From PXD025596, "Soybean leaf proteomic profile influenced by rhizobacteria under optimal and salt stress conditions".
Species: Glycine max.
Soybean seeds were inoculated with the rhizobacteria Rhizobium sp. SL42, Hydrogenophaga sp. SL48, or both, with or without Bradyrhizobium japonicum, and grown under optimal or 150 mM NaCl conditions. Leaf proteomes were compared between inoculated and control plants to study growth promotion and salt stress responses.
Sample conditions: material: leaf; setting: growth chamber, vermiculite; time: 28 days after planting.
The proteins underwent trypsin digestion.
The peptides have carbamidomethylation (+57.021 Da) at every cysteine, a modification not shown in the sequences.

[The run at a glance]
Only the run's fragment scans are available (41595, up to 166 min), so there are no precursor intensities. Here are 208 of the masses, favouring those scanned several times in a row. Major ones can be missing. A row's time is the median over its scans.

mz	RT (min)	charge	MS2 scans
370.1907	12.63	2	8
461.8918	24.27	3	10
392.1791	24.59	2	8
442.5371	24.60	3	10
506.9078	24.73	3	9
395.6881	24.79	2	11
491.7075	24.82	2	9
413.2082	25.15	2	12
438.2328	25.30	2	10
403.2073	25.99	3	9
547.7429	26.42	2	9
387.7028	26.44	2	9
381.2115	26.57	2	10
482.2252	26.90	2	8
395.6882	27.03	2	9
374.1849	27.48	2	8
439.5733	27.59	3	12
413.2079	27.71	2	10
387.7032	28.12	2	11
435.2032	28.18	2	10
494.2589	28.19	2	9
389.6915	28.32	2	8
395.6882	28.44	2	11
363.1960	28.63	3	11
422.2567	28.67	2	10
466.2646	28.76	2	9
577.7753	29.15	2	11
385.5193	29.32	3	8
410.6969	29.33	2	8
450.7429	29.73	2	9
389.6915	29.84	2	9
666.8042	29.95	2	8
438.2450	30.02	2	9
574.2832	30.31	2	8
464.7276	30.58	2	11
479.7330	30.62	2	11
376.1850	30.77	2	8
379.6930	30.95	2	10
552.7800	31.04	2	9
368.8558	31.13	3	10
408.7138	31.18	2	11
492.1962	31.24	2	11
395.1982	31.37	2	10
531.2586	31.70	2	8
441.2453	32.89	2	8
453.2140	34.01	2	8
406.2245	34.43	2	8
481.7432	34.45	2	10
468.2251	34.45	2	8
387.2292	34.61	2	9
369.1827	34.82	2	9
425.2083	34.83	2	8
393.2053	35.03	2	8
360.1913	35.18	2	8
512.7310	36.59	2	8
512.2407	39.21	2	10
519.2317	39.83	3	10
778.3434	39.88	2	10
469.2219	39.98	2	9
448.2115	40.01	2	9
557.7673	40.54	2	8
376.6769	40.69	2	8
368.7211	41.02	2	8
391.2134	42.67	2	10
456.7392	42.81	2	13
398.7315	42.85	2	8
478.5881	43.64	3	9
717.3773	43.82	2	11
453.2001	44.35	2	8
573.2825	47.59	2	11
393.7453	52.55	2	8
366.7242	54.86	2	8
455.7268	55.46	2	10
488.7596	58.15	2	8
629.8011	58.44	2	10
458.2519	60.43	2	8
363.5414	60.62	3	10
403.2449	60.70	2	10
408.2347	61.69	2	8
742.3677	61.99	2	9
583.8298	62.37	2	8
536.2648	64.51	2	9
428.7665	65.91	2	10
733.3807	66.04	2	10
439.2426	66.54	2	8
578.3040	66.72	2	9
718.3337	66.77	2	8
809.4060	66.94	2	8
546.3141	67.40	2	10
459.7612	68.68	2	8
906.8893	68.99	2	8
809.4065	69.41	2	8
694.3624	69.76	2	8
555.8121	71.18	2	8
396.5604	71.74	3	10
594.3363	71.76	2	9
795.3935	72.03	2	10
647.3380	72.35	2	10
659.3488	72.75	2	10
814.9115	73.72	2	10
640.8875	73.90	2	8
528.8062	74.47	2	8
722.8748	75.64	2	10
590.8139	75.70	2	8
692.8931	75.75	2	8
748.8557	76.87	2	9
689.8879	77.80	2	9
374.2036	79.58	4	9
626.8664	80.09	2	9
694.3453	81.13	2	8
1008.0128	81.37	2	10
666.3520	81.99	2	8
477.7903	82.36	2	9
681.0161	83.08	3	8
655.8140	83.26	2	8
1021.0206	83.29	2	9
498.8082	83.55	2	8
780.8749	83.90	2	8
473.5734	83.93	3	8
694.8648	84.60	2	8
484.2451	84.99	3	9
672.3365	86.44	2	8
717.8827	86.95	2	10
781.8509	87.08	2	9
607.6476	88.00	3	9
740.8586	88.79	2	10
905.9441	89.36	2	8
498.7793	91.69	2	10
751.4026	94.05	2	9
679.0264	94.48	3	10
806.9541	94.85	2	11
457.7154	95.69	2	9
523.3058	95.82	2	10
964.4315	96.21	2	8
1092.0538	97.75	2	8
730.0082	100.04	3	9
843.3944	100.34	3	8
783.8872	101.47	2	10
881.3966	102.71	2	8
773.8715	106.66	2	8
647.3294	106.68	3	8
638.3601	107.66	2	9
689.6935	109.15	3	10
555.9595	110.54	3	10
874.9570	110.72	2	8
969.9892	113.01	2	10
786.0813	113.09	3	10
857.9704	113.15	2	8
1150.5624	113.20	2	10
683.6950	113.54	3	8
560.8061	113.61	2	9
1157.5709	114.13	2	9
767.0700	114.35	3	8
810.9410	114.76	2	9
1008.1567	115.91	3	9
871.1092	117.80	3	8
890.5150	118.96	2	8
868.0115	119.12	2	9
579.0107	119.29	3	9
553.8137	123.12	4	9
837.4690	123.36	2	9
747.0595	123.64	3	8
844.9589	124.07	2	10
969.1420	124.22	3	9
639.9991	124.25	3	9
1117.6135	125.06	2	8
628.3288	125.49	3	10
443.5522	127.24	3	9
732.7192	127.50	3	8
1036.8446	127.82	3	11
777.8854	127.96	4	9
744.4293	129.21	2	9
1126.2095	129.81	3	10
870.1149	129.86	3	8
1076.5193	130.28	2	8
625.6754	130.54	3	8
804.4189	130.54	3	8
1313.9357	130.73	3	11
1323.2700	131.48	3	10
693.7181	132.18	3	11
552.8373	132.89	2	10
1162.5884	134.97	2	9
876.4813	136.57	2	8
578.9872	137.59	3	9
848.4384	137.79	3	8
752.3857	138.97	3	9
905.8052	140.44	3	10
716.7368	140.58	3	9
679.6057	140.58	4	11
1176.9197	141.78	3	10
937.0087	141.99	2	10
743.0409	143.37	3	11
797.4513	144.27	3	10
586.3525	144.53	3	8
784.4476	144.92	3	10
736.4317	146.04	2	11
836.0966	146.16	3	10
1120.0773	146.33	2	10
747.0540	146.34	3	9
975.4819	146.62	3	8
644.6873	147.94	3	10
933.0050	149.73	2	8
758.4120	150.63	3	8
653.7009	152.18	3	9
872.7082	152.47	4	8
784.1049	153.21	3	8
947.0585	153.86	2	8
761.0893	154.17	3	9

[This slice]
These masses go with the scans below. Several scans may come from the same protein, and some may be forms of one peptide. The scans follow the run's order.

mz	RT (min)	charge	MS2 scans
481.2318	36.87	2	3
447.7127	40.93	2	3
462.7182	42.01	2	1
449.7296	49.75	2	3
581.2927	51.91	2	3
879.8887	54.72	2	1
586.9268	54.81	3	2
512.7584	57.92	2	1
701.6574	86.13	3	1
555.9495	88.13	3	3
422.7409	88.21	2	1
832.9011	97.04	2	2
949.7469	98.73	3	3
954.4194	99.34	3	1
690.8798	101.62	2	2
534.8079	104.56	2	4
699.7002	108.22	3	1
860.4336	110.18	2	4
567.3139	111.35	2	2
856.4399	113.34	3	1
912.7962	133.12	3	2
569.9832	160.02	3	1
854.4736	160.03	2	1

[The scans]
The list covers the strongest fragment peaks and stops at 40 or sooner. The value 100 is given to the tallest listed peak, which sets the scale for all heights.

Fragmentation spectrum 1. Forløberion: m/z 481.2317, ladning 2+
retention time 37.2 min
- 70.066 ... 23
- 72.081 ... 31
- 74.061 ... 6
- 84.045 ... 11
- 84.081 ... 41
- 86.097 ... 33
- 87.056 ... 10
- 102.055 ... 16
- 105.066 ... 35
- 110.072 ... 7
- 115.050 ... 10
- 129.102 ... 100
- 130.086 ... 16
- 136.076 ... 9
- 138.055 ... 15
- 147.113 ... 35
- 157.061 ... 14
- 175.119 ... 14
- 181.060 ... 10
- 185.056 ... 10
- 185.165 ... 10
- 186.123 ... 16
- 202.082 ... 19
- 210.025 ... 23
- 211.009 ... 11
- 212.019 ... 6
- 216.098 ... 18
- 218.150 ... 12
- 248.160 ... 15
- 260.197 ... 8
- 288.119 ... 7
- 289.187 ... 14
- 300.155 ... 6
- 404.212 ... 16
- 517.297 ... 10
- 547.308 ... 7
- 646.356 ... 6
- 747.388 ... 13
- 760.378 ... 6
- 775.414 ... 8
Matched peaks: y(1)+ +K 147.113 | y(2)+ +A 218.150 | y(3)+ +A 289.187 | y(4)+ +D 404.212 | y(5)+ +L 517.297 | y(7)+ +NE 760.378 | b(2)+ +SN 202.082 | y(1)-H2O+ 129.102 | y(1)-NH3+ 130.086 | b(2)-NH3+ 185.056 | internal LDA 300.155 | E-H2O immonium 84.045 | K-NH3 immonium 84.081 | L/I immonium 86.097 | N immonium 87.056 | E immonium 102.055
Suggested sequence: SNNELDAAK [99%]
From: RmlD-like substrate binding domain-containing protein (LOC100781643, I1MUS3)

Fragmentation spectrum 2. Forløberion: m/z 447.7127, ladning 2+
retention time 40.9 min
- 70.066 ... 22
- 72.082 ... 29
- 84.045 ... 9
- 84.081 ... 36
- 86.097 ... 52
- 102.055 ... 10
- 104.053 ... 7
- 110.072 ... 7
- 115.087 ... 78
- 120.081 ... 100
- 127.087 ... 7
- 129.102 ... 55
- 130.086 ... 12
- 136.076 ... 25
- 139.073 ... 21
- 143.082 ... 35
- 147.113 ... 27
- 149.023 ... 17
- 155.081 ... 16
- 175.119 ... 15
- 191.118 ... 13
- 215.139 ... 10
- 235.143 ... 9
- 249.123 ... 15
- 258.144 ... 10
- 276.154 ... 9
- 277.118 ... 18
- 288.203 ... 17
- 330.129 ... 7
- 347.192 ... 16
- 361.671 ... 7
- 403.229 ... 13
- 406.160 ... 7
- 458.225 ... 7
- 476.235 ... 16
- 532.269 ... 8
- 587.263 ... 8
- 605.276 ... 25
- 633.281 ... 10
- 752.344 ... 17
Matched peaks: y(1)+ +K 147.113 | y(2)+ +E 276.154 | y(3)+ +A 347.192 | y(4)+ +E 476.235 | y(5)+ +E 605.276 | y(6)+ +F 752.344 | b(2)+ +AA 143.082 | y(1)-H2O+ 129.102 | y(1)-NH3+ 130.086 | y(2)-H2O+ 258.144 | y(4)-H2O+ 458.225 | y(5)-H2O+ 587.263 | a(2)+ 115.087 | internal FE-CO 249.123 | internal FE 277.118 | internal EEA 330.129 | internal FEE 406.160 | E-H2O immonium 84.045 | K-NH3 immonium 84.081 | E immonium 102.055 | F immonium 120.081
Suggested sequence: AAFEEAEK [99%]
From: a variant or close relative of Calreticulin (LOC100811997, I1NF03)

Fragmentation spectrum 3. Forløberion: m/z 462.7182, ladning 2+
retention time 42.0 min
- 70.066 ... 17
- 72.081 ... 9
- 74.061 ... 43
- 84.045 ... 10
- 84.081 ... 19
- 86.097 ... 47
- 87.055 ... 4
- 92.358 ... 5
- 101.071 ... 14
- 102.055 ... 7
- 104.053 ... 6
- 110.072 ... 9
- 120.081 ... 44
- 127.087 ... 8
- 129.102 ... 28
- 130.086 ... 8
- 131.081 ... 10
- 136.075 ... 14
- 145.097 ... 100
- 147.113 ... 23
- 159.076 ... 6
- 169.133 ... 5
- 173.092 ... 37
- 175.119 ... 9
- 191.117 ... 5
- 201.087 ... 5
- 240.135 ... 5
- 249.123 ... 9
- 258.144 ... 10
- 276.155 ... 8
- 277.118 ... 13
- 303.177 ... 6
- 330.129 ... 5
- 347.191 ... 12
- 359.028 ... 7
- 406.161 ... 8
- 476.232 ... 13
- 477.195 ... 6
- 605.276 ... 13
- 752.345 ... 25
Matched peaks: y(1)+ +K 147.113 | y(2)+ +E 276.155 | y(3)+ +A 347.191 | y(4)+ +E 476.232 | y(5)+ +E 605.276 | y(6)+ +F 752.345 | b(2)+ +TA 173.092 | y(1)-H2O+ 129.102 | y(1)-NH3+ 130.086 | y(2)-H2O+ 258.144 | a(1)+ 74.061 | a(2)+ 145.097 | internal EA 201.087 | internal FE-CO 249.123 | internal FE 277.118 | internal EEA 330.129 | internal FEE 406.161 | internal AFEE 477.195 | E-H2O immonium 84.045 | K-NH3 immonium 84.081 | E immonium 102.055 | F immonium 120.081
Suggested sequence: TAFEEAEK [99%]
From: Calreticulin (LOC100811997, I1NF03)

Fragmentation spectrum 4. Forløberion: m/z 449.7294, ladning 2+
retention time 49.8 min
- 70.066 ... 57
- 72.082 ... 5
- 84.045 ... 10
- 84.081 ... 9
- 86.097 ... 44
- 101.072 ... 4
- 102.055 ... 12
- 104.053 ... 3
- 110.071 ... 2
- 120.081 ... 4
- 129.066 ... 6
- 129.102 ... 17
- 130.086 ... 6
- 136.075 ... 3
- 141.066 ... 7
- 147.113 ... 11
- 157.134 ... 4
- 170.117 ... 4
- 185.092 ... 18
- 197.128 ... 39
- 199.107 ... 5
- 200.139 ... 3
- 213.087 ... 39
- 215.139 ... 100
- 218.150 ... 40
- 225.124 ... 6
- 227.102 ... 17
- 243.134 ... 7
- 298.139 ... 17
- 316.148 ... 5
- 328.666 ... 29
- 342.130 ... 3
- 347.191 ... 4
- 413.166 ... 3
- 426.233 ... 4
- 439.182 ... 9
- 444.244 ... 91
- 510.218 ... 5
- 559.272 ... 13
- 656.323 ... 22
Matched peaks: y(1)+ +K 147.113 | y(2)+ +A 218.150 | y(3)+ +E 347.191 | y(4)+ +P 444.244 | y(5)+ +D 559.272 | y(6)+ +P 656.323 | y(6)++ 328.666 | b(2)+ +EL 243.134 | y(1)-H2O+ 129.102 | y(1)-NH3+ 130.086 | y(2)-H2O+ 200.139 | y(4)-H2O+ 426.233 | b(2)-H2O+ 225.124 | a(1)+ 102.055 | a(2)+ 215.139 | internal PD-CO 185.092 | internal PE-CO 199.107 | internal PD 213.087 | internal PE 227.102 | internal PEA 298.139 | internal DPE 342.130 | internal DPEA 413.166 | internal PDPE 439.182 | internal PDPEA 510.218 | P immonium 70.066 | E-H2O immonium 84.045 | K-NH3 immonium 84.081 | L/I immonium 86.097
Suggested sequence: ELPDPEAK [99%]
From: Calreticulin (LOC100811997, I1NF03)

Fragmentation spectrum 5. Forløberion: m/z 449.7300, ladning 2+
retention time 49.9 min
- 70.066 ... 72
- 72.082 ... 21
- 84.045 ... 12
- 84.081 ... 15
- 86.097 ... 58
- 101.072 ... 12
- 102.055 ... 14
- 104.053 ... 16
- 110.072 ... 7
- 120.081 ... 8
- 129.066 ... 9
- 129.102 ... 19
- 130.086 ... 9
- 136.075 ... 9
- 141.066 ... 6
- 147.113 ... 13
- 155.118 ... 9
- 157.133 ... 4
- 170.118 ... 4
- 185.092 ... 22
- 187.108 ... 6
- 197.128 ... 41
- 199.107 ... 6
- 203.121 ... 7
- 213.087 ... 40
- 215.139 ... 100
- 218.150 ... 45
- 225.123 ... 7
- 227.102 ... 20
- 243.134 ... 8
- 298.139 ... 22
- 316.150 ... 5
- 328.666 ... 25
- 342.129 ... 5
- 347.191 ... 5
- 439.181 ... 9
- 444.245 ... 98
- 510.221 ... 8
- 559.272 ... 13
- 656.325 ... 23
Same precursor as scan 4 and at about the same time. Shared peaks include that scan's b(2)+, y(1)+, y(2)+, y(3)+, y(4)+, y(5)+, y(6)+ and y(6)++.
Matched peaks: y(1)+ +K 147.113 | y(2)+ +A 218.150 | y(3)+ +E 347.191 | y(4)+ +P 444.245 | y(5)+ +D 559.272 | y(6)+ +P 656.325 | y(6)++ 328.666 | b(2)+ +EL 243.134 | y(1)-H2O+ 129.102 | y(1)-NH3+ 130.086 | b(2)-H2O+ 225.123 | a(1)+ 102.055 | a(2)+ 215.139 | internal PD-CO 185.092 | internal PE-CO 199.107 | internal PD 213.087 | internal PE 227.102 | internal PEA 298.139 | internal DPE 342.129 | internal PDPE 439.181 | internal PDPEA 510.221 | P immonium 70.066 | E-H2O immonium 84.045 | K-NH3 immonium 84.081 | L/I immonium 86.097
Suggested sequence: ELPDPEAK [99%]
From: Calreticulin (LOC100811997, I1NF03)

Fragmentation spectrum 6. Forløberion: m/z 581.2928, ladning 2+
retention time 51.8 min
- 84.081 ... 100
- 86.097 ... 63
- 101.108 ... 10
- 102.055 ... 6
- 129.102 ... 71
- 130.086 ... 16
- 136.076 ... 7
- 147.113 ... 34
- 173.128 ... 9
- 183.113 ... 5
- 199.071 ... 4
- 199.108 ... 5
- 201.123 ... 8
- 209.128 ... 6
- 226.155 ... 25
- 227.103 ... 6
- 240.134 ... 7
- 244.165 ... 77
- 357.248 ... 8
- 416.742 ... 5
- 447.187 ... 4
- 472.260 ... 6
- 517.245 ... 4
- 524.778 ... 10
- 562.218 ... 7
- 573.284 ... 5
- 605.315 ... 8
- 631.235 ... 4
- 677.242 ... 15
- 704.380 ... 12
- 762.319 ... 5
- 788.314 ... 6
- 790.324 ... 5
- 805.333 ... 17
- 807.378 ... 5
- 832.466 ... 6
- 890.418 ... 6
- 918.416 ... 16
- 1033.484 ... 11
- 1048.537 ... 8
Matched peaks: y(1)+ +K 147.113 | y(2)+ +P 244.165 | y(3)+ +I 357.248 | y(7)+ 807.378 | y(9)+ +PE 1033.484 | y(9)++ 517.245 | b(2)+ +KP 226.155 | b(7)+ 805.333 | b(8)+ +I 918.416 | y(1)-H2O+ 129.102 | y(1)-NH3+ 130.086 | b(2)-NH3+ 209.128 | b(7)-NH3+ 788.314 | a(1)+ 101.108 | a(8)+ 890.418 | internal PE-CO 199.108 | internal PE 227.103 | internal PEGY 447.187 | internal PEGYDD 677.242 | K-NH3 immonium 84.081 | L/I immonium 86.097 | E immonium 102.055 | Y immonium 136.076
Suggested sequence: KPEGYDDIPK [99%]
From: Calreticulin (LOC100811997, I1NF03)

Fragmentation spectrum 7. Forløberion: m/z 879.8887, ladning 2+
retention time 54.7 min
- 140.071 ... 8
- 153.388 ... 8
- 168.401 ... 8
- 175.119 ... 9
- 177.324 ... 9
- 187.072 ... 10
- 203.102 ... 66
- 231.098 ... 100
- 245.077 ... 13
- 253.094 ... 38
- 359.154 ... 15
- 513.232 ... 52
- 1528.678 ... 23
Matched peaks: y(4)+ 513.232 | y(14)+ 1528.678 | b(2)+ +TE 231.098 | b(4)+ +AG 359.154 | a(2)+ 203.102 | internal GE 187.072 | internal ED 245.077 | internal HD 253.094
Suggested sequence: TEAGEDTKEEGVHDEL [60%] / other [40%]
From: Calreticulin (LOC100811997, I1NF03), if the peptide is right

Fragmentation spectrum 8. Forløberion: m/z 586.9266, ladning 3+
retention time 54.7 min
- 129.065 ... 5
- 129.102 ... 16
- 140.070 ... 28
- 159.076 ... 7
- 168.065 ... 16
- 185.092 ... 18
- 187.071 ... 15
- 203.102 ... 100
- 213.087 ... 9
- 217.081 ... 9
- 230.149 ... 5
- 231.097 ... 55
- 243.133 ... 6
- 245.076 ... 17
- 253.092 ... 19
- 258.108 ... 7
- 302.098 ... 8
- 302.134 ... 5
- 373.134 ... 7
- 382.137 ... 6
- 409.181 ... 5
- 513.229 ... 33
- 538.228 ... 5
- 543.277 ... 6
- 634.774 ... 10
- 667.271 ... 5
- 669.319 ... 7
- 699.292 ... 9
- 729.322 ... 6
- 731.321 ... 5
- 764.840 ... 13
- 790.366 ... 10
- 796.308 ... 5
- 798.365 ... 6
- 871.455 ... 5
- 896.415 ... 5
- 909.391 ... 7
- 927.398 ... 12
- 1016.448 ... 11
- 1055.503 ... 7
Matched peaks: y(4)+ 513.229 | y(6)+ +GV 669.319 | y(7)+ +E 798.365 | y(8)+ +E 927.398 | y(9)+ +K 1055.503 | y(13)++ 729.322 | y(14)++ +A 764.840 | b(2)+ +TE 231.097 | b(3)+ +A 302.134 | y(2)-H2O+ 243.133 | y(8)-H2O+ 909.391 | b(2)-H2O+ 213.087 | a(2)+ 203.102 | internal AG 129.065 | internal GE-CO 159.076 | internal GE 187.071 | internal DT 217.081 | internal TK 230.149 | internal ED 245.076 | internal HD 253.092 | internal EAG 258.108 | internal GED 302.098 | internal AGED 373.134 | internal HDE 382.137 | internal GVHD 409.181
Suggested sequence: TEAGEDTKEEGVHDEL [90%]
From: Calreticulin (LOC100811997, I1NF03)

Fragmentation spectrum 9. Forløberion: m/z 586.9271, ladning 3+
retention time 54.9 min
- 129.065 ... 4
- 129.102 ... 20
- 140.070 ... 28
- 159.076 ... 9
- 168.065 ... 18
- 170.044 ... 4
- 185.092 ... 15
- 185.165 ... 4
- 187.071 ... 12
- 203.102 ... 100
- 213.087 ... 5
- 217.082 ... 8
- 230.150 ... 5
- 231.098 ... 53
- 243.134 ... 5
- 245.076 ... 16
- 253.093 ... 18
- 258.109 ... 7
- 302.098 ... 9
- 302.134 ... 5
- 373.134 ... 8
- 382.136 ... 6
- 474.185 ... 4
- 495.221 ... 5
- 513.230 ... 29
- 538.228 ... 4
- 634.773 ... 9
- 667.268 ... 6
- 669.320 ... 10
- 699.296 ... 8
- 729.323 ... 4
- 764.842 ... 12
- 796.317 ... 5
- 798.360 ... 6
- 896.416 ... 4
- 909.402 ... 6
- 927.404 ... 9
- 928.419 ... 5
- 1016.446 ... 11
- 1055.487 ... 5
Same precursor as scan 8 and at about the same time. The peaks in common include that scan's b(2)+, b(3)+, y(4)+, y(6)+, y(7)+, y(8)+, y(13)++ and y(14)++.
Matched peaks: y(4)+ 513.230 | y(6)+ +GV 669.320 | y(7)+ +E 798.360 | y(8)+ +E 927.404 | y(13)++ 729.323 | y(14)++ +A 764.842 | b(2)+ +TE 231.098 | b(3)+ +A 302.134 | y(2)-H2O+ 243.134 | y(4)-H2O+ 495.221 | y(8)-H2O+ 909.402 | b(2)-H2O+ 213.087 | a(2)+ 203.102 | internal AG 129.065 | internal GE-CO 159.076 | internal GE 187.071 | internal DT 217.082 | internal TK 230.150 | internal ED 245.076 | internal HD 253.093 | internal EAG 258.109 | internal GED 302.098 | internal AGED 373.134 | internal HDE 382.136
Suggested sequence: TEAGEDTKEEGVHDEL [90%]
From: Calreticulin (LOC100811997, I1NF03)

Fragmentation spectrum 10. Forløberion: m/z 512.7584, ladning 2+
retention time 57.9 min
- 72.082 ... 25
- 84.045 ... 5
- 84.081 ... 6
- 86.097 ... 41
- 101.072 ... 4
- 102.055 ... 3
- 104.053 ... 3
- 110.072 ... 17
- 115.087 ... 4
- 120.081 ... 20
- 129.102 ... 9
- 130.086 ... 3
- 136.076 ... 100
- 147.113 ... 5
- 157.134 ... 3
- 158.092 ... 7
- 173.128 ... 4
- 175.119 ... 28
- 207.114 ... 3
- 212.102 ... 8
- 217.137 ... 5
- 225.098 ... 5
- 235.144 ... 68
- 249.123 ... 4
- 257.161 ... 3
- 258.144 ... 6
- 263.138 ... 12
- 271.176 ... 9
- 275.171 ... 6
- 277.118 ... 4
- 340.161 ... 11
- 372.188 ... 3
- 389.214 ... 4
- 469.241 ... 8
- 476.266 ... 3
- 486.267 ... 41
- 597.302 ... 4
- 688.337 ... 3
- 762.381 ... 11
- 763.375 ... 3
Matched peaks: y(1)+ +K 147.113 | y(2)+ +Q 275.171 | y(3)+ +N 389.214 | y(4)+ +P 486.267 | y(6)+ +FE 762.381 | b(2)+ +YV 263.138 | y(1)-H2O+ 129.102 | y(1)-NH3+ 130.086 | y(2)-H2O+ 257.161 | y(2)-NH3+ 258.144 | y(3)-NH3+ 372.188 | y(4)-NH3+ 469.241 | y(5)-H2O+ 597.302 | a(2)+ 235.144 | internal PN 212.102 | internal FE-CO 249.123 | internal FE 277.118 | internal PNQ 340.161 | V immonium 72.082 | E-H2O immonium 84.045 | K-NH3 immonium 84.081 | Q immonium 101.072 | E immonium 102.055 | F immonium 120.081 | Y immonium 136.076
Suggested sequence: YVFEPNQK [99%]
From: RmlD-like substrate binding domain-containing protein (LOC100781643, I1MUS3)

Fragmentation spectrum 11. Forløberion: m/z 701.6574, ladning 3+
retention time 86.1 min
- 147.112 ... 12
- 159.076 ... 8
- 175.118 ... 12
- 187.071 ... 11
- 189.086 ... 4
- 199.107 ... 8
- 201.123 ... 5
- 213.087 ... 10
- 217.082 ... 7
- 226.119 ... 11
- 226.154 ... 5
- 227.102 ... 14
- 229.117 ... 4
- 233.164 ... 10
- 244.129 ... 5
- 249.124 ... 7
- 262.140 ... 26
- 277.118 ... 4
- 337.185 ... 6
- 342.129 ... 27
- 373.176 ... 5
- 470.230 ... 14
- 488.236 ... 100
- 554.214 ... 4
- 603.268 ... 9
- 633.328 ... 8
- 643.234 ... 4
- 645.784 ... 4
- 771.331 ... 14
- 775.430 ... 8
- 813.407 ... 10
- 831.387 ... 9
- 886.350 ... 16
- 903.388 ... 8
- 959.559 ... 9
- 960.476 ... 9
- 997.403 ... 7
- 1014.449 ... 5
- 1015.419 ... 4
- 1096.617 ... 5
Matched peaks: y(1)+ +K 147.112 | y(2)+ +D 262.140 | y(4)+ +PE 488.236 | y(5)+ +D 603.268 | y(7)+ +IP 813.407 | y(8)+ +F 960.476 | b(2)+ +KP 226.154 | b(4)+ +ED 470.230 | b(6)+ +WD 771.331 | b(7)+ +D 886.350 | b(8)+ +K 1014.449 | b(10)++ +EF 645.784 | y(2)-H2O+ 244.129 | y(3)-H2O+ 373.176 | b(3)-H2O+ 337.185 | b(4)-NH3++ 227.102 | internal PD 213.087 | internal EF-CO 249.124 | internal EF 277.118 | internal PED 342.129 | internal PEDWD 643.234
Suggested sequence: KPEDWDDKEFIPDPEDK [98%]
From: Calreticulin (LOC100811997, I1NF03)

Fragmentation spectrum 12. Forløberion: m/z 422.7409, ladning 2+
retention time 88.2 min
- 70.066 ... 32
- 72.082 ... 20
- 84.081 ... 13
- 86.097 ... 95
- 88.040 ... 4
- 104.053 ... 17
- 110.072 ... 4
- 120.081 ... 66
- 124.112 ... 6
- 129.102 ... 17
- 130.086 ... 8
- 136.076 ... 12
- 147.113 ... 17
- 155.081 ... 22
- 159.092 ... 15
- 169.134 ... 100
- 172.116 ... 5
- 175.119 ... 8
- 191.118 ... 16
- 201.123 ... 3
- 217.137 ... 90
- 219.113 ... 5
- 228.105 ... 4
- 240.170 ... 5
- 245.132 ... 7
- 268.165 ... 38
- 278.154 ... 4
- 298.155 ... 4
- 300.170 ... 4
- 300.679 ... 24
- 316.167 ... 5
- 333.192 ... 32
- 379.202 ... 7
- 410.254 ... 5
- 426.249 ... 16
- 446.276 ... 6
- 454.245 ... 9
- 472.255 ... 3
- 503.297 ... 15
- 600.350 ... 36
Matched peaks: y(1)+ +K 147.113 | y(2)+ +W 333.192 | y(3)+ +L 446.276 | y(4)+ +G 503.297 | y(5)+ +P 600.350 | y(5)++ 300.679 | b(2)+ +IM 245.132 | y(1)-H2O+ 129.102 | y(1)-NH3+ 130.086 | y(2)-NH3+ 316.167 | a(2)+ 217.137 | internal PG 155.081 | internal PGL 268.165 | internal LW 300.170 | internal PGLW 454.245 | P immonium 70.066 | K-NH3 immonium 84.081 | L/I immonium 86.097 | M immonium 104.053 | W immonium 159.092
Suggested sequence: IMPGLWK [99%]
From: Cytochrome b-c1 complex subunit 8 (LOC100779432, I1MBM5)

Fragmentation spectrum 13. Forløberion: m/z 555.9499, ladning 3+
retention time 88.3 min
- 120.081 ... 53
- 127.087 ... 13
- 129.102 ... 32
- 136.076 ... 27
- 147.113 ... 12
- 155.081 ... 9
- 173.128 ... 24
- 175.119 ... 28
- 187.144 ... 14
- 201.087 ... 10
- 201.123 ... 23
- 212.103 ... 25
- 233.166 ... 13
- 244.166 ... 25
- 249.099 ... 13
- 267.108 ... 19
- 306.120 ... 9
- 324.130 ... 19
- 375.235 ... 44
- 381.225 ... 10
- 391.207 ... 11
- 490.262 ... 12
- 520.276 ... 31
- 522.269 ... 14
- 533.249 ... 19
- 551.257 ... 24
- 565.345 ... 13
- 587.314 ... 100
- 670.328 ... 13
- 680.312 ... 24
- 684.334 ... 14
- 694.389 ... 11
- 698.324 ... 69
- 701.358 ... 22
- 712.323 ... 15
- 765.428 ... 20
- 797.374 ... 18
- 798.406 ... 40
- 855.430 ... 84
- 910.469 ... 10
Matched peaks: y(1)+ +R 175.119 | y(3)+ +SI 375.235 | y(4)+ +D 490.262 | y(5)+ +P 587.314 | y(6)+ +N 701.358 | y(7)+ +P 798.406 | y(8)+ +G 855.430 | b(2)+ +EH 267.108 | b(3)+ +G 324.130 | b(5)+ +IN 551.257 | b(6)+ +F 698.324 | y(6)-NH3+ 684.334 | b(2)-H2O+ 249.099 | b(3)-H2O+ 306.120 | b(5)-H2O+ 533.249 | b(6)-H2O+ 680.312 | a(6)+ 670.328 | internal GP-CO 127.087 | internal GP 155.081 | internal SI-CO 173.128 | internal SI 201.123 | internal PN 212.103 | F immonium 120.081
Suggested sequence: EHGINFIGPNPDSIR [99%]
From: Biotin carboxylase (accC-3, O81273)
Probably mixed in: VKEEIEAVAEAIHPK [z=3] - y(1)+ 147.113 | y(2)+ 244.166 | y(3)+ 381.225 | y(5)+ 565.345 | y(6)+ 694.389 | y(7)+ 765.428

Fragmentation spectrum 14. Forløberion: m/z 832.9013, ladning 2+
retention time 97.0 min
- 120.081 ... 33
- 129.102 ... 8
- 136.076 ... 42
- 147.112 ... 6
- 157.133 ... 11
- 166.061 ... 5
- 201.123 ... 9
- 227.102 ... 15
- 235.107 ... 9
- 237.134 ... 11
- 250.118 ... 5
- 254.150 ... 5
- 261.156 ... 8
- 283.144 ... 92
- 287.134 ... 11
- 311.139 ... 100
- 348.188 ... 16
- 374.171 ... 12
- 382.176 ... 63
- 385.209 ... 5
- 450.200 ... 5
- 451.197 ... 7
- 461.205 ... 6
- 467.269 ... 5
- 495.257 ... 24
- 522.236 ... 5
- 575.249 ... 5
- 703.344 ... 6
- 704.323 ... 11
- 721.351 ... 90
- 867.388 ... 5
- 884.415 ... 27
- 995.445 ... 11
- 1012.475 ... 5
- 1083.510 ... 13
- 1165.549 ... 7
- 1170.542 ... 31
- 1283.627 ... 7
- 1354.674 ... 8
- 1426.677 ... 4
Matched peaks: y(1)+ +K 147.112 | y(2)+ +N 261.156 | y(3)+ +S 348.188 | y(6)+ +PEF 721.351 | y(7)+ +Y 884.415 | y(8)+ +Q 1012.475 | y(9)+ +A 1083.510 | y(11)+ +IS 1283.627 | y(12)+ +A 1354.674 | b(2)+ +FY 311.139 | b(3)+ +A 382.176 | b(4)+ +I 495.257 | b(10)+ 1170.542 | y(1)-H2O+ 129.102 | y(6)-H2O+ 703.344 | y(6)-NH3+ 704.323 | y(7)-NH3+ 867.388 | y(8)-NH3+ 995.445 | a(2)+ 283.144 | internal IS 201.123 | internal PE 227.102 | internal YA 235.107 | internal SAQ 287.134 | internal PEF 374.171 | internal SAQY 450.200 | internal PEFS 461.205 | internal PEFSN 575.249 | F immonium 120.081 | Y immonium 136.076
Suggested sequence: FYAISAQYPEFSNK [99%]
From: Calreticulin (LOC100811997, I1NF03)

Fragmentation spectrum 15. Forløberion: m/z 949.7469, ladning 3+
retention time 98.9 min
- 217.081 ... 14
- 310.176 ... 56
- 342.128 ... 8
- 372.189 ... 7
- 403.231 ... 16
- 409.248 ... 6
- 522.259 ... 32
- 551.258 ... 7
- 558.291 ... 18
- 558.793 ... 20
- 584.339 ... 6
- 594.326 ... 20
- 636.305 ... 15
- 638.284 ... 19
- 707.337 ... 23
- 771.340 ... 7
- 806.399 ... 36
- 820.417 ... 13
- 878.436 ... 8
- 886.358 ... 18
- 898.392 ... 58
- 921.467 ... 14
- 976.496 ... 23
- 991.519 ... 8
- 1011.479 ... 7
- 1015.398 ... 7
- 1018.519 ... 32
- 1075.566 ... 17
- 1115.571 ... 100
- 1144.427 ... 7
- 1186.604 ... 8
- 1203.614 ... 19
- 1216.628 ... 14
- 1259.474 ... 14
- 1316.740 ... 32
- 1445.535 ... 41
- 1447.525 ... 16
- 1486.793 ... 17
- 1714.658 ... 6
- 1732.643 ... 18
Matched peaks: y(2)+ +YK 310.176 | y(4)+ +PD 522.259 | y(5)+ +N 636.305 | y(6)+ +A 707.337 | y(7)+ +I 820.417 | y(8)+ +T 921.467 | y(9)+ +P 1018.519 | y(10)+ +P 1115.571 | y(10)++ 558.291 | y(11)+ +T 1216.628 | b(6)+ 771.340 | b(7)+ +D 886.358 | b(8)+ +E 1015.398 | b(9)+ +E 1144.427 | b(10)+ +D 1259.474 | b(12)+ +GE 1445.535 | b(14)+ +WT 1732.643 | b(5)-H2O+ 638.284 | b(14)-H2O+ 1714.658 | internal PED 342.128 | internal PPTI 409.248 | internal PPTIAN 594.326 | y(10)++ 13C 558.793
Suggested sequence: KPEDWDDEEDGEWTPPTIANPDYK [99%]
From: Calreticulin (LOC100811997, I1NF03)
Probably mixed in: LSGGVAVIQVGAQTETELK [z=2] - b(7)+ 584.339 | y(9)+ 976.496 | y(10)+ 1075.566 | y(11)+ 1203.614

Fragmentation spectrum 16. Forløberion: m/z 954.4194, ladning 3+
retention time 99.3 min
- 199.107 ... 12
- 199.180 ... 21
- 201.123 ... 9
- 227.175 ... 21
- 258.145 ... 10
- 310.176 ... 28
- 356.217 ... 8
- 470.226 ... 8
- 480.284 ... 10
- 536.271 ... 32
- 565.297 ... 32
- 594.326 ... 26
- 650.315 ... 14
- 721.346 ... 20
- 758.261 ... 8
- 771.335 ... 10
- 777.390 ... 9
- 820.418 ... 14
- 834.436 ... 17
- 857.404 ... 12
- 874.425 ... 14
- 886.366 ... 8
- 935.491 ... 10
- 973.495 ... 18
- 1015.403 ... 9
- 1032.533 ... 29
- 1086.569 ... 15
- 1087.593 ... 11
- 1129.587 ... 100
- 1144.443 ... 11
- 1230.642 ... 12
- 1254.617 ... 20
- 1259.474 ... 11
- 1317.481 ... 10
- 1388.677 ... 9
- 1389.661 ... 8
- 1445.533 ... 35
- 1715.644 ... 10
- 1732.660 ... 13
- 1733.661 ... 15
Matched peaks: y(2)+ +YK 310.176 | y(4)+ +PE 536.271 | y(5)+ +N 650.315 | y(6)+ +A 721.346 | y(7)+ +I 834.436 | y(8)+ +T 935.491 | y(9)+ +P 1032.533 | y(10)+ +P 1129.587 | y(10)++ 565.297 | y(11)+ +T 1230.642 | b(4)+ 470.226 | b(6)+ +WD 771.335 | b(7)+ +D 886.366 | b(8)+ +E 1015.403 | b(9)+ +E 1144.443 | b(10)+ +D 1259.474 | b(12)+ +GE 1445.533 | b(14)+ +WT 1732.660 | b(14)-NH3+ 1715.644 | internal TP 199.107 | internal PPTIA 480.284 | internal PPTIAN 594.326 | internal PEDWDD 758.261 | b(14)+ 13C 1733.661
Suggested sequence: KPEDWDDEEDGEWTPPTIANPEYK [99%]
From: a variant or close relative of Calreticulin (LOC100811997, I1NF03)
Probably mixed in: LLEYGNMLVQEQENVK [z=2] - b(2)+ 227.175 | b(3)+ 356.217 | y(7)+ 874.425 | y(8)+ 973.495 | y(12)+ 1388.677

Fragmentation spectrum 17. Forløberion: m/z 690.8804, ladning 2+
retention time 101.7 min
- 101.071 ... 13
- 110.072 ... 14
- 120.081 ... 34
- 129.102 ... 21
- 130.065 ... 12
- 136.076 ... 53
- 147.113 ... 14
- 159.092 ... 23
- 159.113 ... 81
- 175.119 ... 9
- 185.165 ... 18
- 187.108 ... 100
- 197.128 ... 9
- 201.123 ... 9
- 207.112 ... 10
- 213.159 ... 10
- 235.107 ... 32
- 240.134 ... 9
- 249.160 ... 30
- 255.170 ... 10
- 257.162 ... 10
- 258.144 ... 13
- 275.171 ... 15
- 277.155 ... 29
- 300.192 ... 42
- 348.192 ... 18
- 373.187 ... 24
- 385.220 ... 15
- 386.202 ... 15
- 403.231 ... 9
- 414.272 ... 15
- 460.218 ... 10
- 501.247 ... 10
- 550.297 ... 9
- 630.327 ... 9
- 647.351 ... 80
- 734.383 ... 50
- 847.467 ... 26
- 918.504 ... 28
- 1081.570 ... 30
Matched peaks: y(1)+ +K 147.113 | y(2)+ +Q 275.171 | y(3)+ +Q 403.231 | y(4)+ +F 550.297 | y(5)+ +P 647.351 | y(6)+ +S 734.383 | y(7)+ +L 847.467 | y(8)+ +A 918.504 | y(9)+ +Y 1081.570 | b(2)+ +SV 187.108 | b(3)+ +I 300.192 | y(1)-H2O+ 129.102 | y(2)-H2O+ 257.162 | y(2)-NH3+ 258.144 | y(3)-H2O+ 385.220 | y(3)-NH3+ 386.202 | y(5)-NH3+ 630.327 | a(2)+ 159.113 | internal VI-CO 185.165 | internal LS 201.123 | internal YA-CO 207.112 | internal VI 213.159 | internal YA 235.107 | internal IY-CO 249.160 | internal IY 277.155 | internal IYA 348.192 | internal PFQ 373.187 | internal SPFQ 460.218 | internal PFQQ 501.247 | Q immonium 101.071 | F immonium 120.081 | Y immonium 136.076
Suggested sequence: SVIYALSPFQQK [99%]
From: Cytochrome b-c1 complex subunit 8 (LOC100779432, I1MBM5)

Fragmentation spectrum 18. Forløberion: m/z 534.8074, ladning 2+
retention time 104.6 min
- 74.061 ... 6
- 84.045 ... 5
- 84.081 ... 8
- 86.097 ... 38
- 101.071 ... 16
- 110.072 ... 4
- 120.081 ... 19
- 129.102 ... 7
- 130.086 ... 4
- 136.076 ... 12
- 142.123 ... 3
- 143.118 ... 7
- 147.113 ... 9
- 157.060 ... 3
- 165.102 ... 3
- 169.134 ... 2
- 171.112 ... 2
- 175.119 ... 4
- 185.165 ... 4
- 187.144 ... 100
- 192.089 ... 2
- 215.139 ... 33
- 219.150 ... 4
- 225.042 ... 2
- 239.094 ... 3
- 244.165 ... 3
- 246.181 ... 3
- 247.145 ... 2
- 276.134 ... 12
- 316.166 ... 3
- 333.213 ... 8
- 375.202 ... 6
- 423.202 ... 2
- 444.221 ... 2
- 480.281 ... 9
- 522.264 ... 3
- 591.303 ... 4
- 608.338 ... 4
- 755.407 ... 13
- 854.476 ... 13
Matched peaks: y(1)+ +K 147.113 | y(2)+ +V 246.181 | y(3)+ +S 333.213 | y(4)+ +F 480.281 | y(5)+ +Q 608.338 | y(6)+ +F 755.407 | y(7)+ +V 854.476 | b(2)+ +TL 215.139 | y(1)-H2O+ 129.102 | y(1)-NH3+ 130.086 | a(1)+ 74.061 | a(2)+ 187.144 | internal VF-CO 219.150 | internal VF 247.145 | internal FQ 276.134 | internal VFQ 375.202 | internal FQF 423.202 | Q-NH3 immonium 84.045 | K-NH3 immonium 84.081 | L/I immonium 86.097 | Q immonium 101.071 | F immonium 120.081
Suggested sequence: TLVFQFSVK [99%]
From: Calreticulin (LOC100811997, I1NF03)

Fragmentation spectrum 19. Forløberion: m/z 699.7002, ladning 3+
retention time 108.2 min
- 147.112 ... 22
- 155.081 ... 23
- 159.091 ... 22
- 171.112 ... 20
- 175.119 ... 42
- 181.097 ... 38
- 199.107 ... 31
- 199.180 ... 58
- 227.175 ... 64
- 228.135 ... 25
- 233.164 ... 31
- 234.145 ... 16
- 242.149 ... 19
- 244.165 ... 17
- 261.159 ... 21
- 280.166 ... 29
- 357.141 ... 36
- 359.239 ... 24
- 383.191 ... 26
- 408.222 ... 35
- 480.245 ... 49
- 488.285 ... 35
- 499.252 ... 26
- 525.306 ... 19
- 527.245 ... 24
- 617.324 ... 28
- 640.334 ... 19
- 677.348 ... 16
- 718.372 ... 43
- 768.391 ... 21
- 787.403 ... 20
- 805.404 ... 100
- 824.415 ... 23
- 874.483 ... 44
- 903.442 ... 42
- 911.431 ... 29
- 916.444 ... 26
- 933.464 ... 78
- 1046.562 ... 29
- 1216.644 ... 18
Matched peaks: y(1)+ +R 175.119 | y(3)+ +AI 359.239 | y(4)+ +E 488.285 | y(5)+ +E 617.324 | y(6)+ +T 718.372 | y(7)+ +S 805.404 | y(8)+ +Q 933.464 | y(9)+ +L 1046.562 | y(11)+ +GL 1216.644 | b(3)+ +AGV 228.135 | b(6)+ +PTV 525.306 | y(7)-H2O+ 787.403 | y(8)-NH3+ 916.444 | b(5)-H2O+ 408.222 | internal PG 155.081 | internal GL 171.112 | internal PT-H2O 181.097 | internal PT 199.107 | internal LL-CO 199.180 | internal LL 227.175 | internal LQ 242.149 | internal PGSD 357.141 | internal PGSDGL 527.245
Suggested sequence: AGVPTVPGSDGLLQSTEEAIR [99%]
From: Biotin carboxylase (accC-3, O81273)

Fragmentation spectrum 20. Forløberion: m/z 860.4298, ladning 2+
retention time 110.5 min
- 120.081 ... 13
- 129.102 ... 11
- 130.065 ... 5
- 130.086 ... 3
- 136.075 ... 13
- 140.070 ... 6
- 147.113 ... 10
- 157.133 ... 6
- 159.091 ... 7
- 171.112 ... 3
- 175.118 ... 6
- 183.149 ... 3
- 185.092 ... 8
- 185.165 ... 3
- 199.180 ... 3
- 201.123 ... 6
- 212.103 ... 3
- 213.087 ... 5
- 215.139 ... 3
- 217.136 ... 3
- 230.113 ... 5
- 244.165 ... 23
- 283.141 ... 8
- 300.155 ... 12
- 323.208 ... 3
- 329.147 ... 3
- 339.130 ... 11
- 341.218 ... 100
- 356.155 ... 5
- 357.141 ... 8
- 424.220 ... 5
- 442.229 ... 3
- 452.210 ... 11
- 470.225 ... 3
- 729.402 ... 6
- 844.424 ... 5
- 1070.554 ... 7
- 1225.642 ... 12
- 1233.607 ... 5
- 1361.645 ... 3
Matched peaks: y(1)+ +K 147.113 | y(2)+ +P 244.165 | y(3)+ +P 341.218 | y(9)+ 1070.554 | y(10)+ +Y 1233.607 | b(2)+ +QT 230.113 | y(1)-H2O+ 129.102 | y(1)-NH3+ 130.086 | y(3)-H2O+ 323.208 | b(2)-H2O+ 212.103 | b(2)-NH3+ 213.087 | b(4)-H2O+ 356.155 | b(4)-NH3+ 357.141 | b(5)-NH3+ 470.225 | b(12)-H2O+ 1361.645 | internal SL 201.123 | Y immonium 136.075 | W immonium 159.091
Suggested sequence: QTGSLYSDWDLLPPK [90%]
From: Calreticulin (LOC100811997, I1NF03)

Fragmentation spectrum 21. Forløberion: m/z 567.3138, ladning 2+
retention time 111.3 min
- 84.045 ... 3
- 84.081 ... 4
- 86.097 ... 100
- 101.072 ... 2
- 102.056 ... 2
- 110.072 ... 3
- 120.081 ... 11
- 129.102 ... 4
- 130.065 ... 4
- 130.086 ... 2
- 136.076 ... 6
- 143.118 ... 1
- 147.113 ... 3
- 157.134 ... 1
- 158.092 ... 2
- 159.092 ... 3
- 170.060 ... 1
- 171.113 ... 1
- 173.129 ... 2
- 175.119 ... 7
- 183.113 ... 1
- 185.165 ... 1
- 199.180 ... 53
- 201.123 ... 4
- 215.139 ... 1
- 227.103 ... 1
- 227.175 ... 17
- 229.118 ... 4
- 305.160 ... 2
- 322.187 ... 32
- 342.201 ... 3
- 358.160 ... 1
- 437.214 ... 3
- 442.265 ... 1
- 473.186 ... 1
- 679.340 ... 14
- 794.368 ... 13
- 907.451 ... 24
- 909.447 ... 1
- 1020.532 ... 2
Matched peaks: y(1)+ +R 175.119 | y(2)+ +F 322.187 | y(3)+ +D 437.214 | y(5)+ +IE 679.340 | y(6)+ +D 794.368 | y(7)+ +L 907.451 | y(8)+ +I 1020.532 | b(2)+ +LI 227.175 | y(1)-NH3+ 158.092 | y(2)-NH3+ 305.160 | a(2)+ 199.180 | internal LD-CO 201.123 | internal LD 229.118 | internal ILD 342.201 | internal DIE 358.160 | internal DIED 473.186 | E-H2O immonium 84.045 | L/I immonium 86.097 | E immonium 102.056 | F immonium 120.081
Suggested sequence: LILDIEDFR [99%]
From: Biotin carboxylase (accC-3, O81273)

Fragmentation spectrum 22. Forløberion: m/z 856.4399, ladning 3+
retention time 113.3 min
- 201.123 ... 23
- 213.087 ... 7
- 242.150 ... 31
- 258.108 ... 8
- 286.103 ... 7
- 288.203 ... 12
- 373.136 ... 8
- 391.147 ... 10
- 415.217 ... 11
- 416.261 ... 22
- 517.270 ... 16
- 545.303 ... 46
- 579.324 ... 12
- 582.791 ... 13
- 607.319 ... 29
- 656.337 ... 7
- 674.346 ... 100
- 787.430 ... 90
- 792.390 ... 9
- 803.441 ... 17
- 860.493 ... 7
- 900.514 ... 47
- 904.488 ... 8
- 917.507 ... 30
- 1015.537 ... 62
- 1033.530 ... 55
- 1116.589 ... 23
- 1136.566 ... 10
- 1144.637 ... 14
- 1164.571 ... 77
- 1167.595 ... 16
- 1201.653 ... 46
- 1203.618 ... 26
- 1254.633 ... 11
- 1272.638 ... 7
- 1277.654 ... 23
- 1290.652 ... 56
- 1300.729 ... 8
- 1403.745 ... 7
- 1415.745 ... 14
Matched peaks: y(2)+ +IR 288.203 | y(3)+ +Q 416.261 | y(4)+ +E 545.303 | y(5)+ +E 674.346 | y(6)+ +I 787.430 | y(7)+ +L 900.514 | y(8)+ +D 1015.537 | y(9)+ +T 1116.589 | y(10)+ +S 1203.618 | y(11)+ +S 1290.652 | y(12)+ +I 1403.745 | b(2)+ +IQ 242.150 | b(5)+ +VEH 607.319 | b(7)+ +PV 803.441 | b(8)+ +T 904.488 | b(9)+ +E 1033.530 | b(9)++ 517.270 | b(10)+ +M 1164.571 | b(10)++ 582.791 | b(11)+ +I 1277.654 | y(5)-H2O+ 656.337 | y(11)-H2O+ 1272.638 | a(5)+ 579.324 | internal VT 201.123 | internal EQ 258.108 | internal SSTD 391.147
Suggested sequence: IQVEHPVTEMISSTDLIEEQIR [99%]
From: Biotin carboxylase (accC-3, O81273)

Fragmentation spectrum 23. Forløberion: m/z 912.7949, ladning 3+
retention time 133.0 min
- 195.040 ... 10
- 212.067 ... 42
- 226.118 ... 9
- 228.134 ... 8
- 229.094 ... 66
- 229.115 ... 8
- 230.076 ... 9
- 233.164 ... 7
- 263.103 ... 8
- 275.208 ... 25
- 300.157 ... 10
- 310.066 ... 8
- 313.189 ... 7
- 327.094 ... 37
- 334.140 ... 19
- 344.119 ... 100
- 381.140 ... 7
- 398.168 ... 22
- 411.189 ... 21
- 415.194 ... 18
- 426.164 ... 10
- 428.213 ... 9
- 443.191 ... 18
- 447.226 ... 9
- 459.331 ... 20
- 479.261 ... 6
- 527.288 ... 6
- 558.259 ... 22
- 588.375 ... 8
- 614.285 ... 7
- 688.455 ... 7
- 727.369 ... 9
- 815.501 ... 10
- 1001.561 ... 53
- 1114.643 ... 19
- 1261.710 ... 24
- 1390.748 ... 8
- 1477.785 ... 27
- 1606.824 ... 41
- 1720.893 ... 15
Matched peaks: y(2)+ +KK 275.208 | y(4)+ +AI 459.331 | y(5)+ +E 588.375 | y(7)+ +QV 815.501 | y(9)+ +GE 1001.561 | y(10)+ +L 1114.643 | y(11)+ +F 1261.710 | y(12)+ +E 1390.748 | y(13)+ +S 1477.785 | y(14)+ +E 1606.824 | b(2)+ +NN 229.094 | b(3)+ +D 344.119 | b(4)+ +V 443.191 | b(2)-NH3+ 212.067 | b(3)-NH3+ 327.094 | b(4)-NH3+ 426.164 | a(4)+ 415.194 | internal VQ 228.134 | internal ND 230.076 | internal DF 263.103 | internal LAD 300.157 | internal QLA 313.189 | internal ADF 334.140 | internal QLAD 428.213 | internal LADF 447.226
Suggested sequence: NNDVQLADFIESEFLGEQVEAIKK [99%]
From: Ferritin-3, chloroplastic (Q948P6)

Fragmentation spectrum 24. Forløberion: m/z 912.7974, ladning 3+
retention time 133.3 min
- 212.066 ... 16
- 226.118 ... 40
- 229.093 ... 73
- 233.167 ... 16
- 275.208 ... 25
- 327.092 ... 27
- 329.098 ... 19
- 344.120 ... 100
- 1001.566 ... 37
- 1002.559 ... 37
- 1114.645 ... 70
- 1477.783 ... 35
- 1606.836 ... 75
The same precursor as scan 23 and at about the same time. Shared peaks include that scan's b(2)+, b(3)+, y(2)+, y(9)+, y(10)+, y(13)+ and y(14)+.
Matched peaks: y(2)+ +KK 275.208 | y(9)+ 1001.566 | y(10)+ +L 1114.645 | y(13)+ +SEF 1477.783 | y(14)+ +E 1606.836 | b(2)+ +NN 229.093 | b(3)+ +D 344.120 | b(2)-NH3+ 212.066 | b(3)-NH3+ 327.092
Suggested sequence: NNDVQLADFIESEFLGEQVEAIKK [90%]
From: Ferritin-3, chloroplastic (Q948P6)

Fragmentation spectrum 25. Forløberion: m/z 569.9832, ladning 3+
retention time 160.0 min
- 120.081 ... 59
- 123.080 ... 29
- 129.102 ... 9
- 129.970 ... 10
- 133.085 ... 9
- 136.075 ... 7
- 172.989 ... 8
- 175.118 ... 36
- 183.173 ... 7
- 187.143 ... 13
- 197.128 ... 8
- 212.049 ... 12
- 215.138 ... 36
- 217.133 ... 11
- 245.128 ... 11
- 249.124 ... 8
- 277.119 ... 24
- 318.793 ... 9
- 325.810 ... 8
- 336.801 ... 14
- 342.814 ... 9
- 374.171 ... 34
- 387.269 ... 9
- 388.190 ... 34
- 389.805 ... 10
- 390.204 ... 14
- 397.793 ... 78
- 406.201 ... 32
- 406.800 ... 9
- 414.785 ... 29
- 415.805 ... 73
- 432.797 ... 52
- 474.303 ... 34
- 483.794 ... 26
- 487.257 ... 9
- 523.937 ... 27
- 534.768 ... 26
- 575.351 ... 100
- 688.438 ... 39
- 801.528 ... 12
Matched peaks: y(1)+ +R 175.118 | y(3)+ +LV 387.269 | y(4)+ +S 474.303 | y(5)+ +T 575.351 | y(6)+ +L 688.438 | y(7)+ +L 801.528 | internal PFE 374.171 | internal FEL 390.204 | internal PFEL 487.257 | F immonium 120.081
Suggested sequence: GSPFELFELLTSLVR [90%]
From: Transmembrane protein (LOC100790514, C6TFE3)

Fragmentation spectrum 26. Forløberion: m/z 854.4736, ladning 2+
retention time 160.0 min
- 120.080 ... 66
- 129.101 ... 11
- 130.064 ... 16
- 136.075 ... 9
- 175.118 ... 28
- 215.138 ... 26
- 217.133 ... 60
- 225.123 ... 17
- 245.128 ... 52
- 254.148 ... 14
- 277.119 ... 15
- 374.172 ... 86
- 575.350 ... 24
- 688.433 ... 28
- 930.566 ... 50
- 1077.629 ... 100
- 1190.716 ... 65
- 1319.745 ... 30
Same neutral mass as scan 25, at another charge and at about the same time. Shared peaks include that scan's y(1)+, y(5)+ and y(6)+.
Matched peaks: y(1)+ +R 175.118 | y(5)+ 575.350 | y(6)+ +L 688.433 | y(8)+ +EL 930.566 | y(9)+ +F 1077.629 | y(10)+ +L 1190.716 | y(11)+ +E 1319.745 | internal LT 215.138 | internal PF-CO 217.133 | internal PF 245.128 | internal FE 277.119 | internal PFE 374.172 | F immonium 120.080
Suggested sequence: GSPFELFELLTSLVR [99%]
From: Transmembrane protein (LOC100790514, C6TFE3)

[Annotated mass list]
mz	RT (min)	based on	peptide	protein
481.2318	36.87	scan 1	SNNELDAAK	RmlD-like substrate binding domain-containing protein (I1MUS3)
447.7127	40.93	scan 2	AAFEEAEK	a variant or close relative of Calreticulin (I1NF03)
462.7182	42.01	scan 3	TAFEEAEK	Calreticulin (I1NF03)
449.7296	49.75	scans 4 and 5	ELPDPEAK	Calreticulin (I1NF03)
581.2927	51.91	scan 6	KPEGYDDIPK	Calreticulin (I1NF03)
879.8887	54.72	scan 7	TEAGEDTKEEGVHDEL (uncertain)	Calreticulin (I1NF03), if the peptide is right
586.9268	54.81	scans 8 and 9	TEAGEDTKEEGVHDEL	Calreticulin (I1NF03)
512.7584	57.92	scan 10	YVFEPNQK	RmlD-like substrate binding domain-containing protein (I1MUS3)
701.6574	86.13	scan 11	KPEDWDDKEFIPDPEDK	Calreticulin (I1NF03)
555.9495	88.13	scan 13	EHGINFIGPNPDSIR	accC-3
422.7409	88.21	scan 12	IMPGLWK	Cytochrome b-c1 complex subunit 8 (I1MBM5)
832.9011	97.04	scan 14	FYAISAQYPEFSNK	Calreticulin (I1NF03)
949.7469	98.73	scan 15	KPEDWDDEEDGEWTPPTIANPDYK	Calreticulin (I1NF03)
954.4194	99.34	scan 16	KPEDWDDEEDGEWTPPTIANPEYK	a variant or close relative of Calreticulin (I1NF03)
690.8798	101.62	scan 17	SVIYALSPFQQK	Cytochrome b-c1 complex subunit 8 (I1MBM5)
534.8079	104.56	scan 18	TLVFQFSVK	Calreticulin (I1NF03)
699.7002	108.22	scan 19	AGVPTVPGSDGLLQSTEEAIR	accC-3
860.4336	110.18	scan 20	QTGSLYSDWDLLPPK	Calreticulin (I1NF03)
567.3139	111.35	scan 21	LILDIEDFR	accC-3
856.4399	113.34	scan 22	IQVEHPVTEMISSTDLIEEQIR	accC-3
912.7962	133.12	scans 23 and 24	NNDVQLADFIESEFLGEQVEAIKK	Ferritin-3, chloroplastic (Q948P6)
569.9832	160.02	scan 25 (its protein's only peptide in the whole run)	GSPFELFELLTSLVR	Transmembrane protein (C6TFE3) (rests on one peptide)
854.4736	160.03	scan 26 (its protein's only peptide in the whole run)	GSPFELFELLTSLVR	Transmembrane protein (C6TFE3) (rests on one peptide)

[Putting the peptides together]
- Scans 1 and 10: 2 peptides of RmlD-like substrate binding domain-containing protein (LOC100781643, I1MUS3). These scans cover residues 264-272 and 290-297 of its 302 residues.
- Scans 2, 3, 4, 5, 6, 8, 9, 11, 14, 15, 16, 18 and 20: 11 peptides of Calreticulin (LOC100811997, I1NF03) or of its close relatives. Scan 7 may belong here too.
- Scans 12 and 17: 2 peptides of Cytochrome b-c1 complex subunit 8 (LOC100779432, I1MBM5). These scans cover residues 10-28 of its 72 residues.
- Scans 13, 19, 21 and 22: 4 peptides of Biotin carboxylase (accC-3, O81273). These scans cover residues 167-181, 196-216, 363-384 and 494-502 of its 539 residues.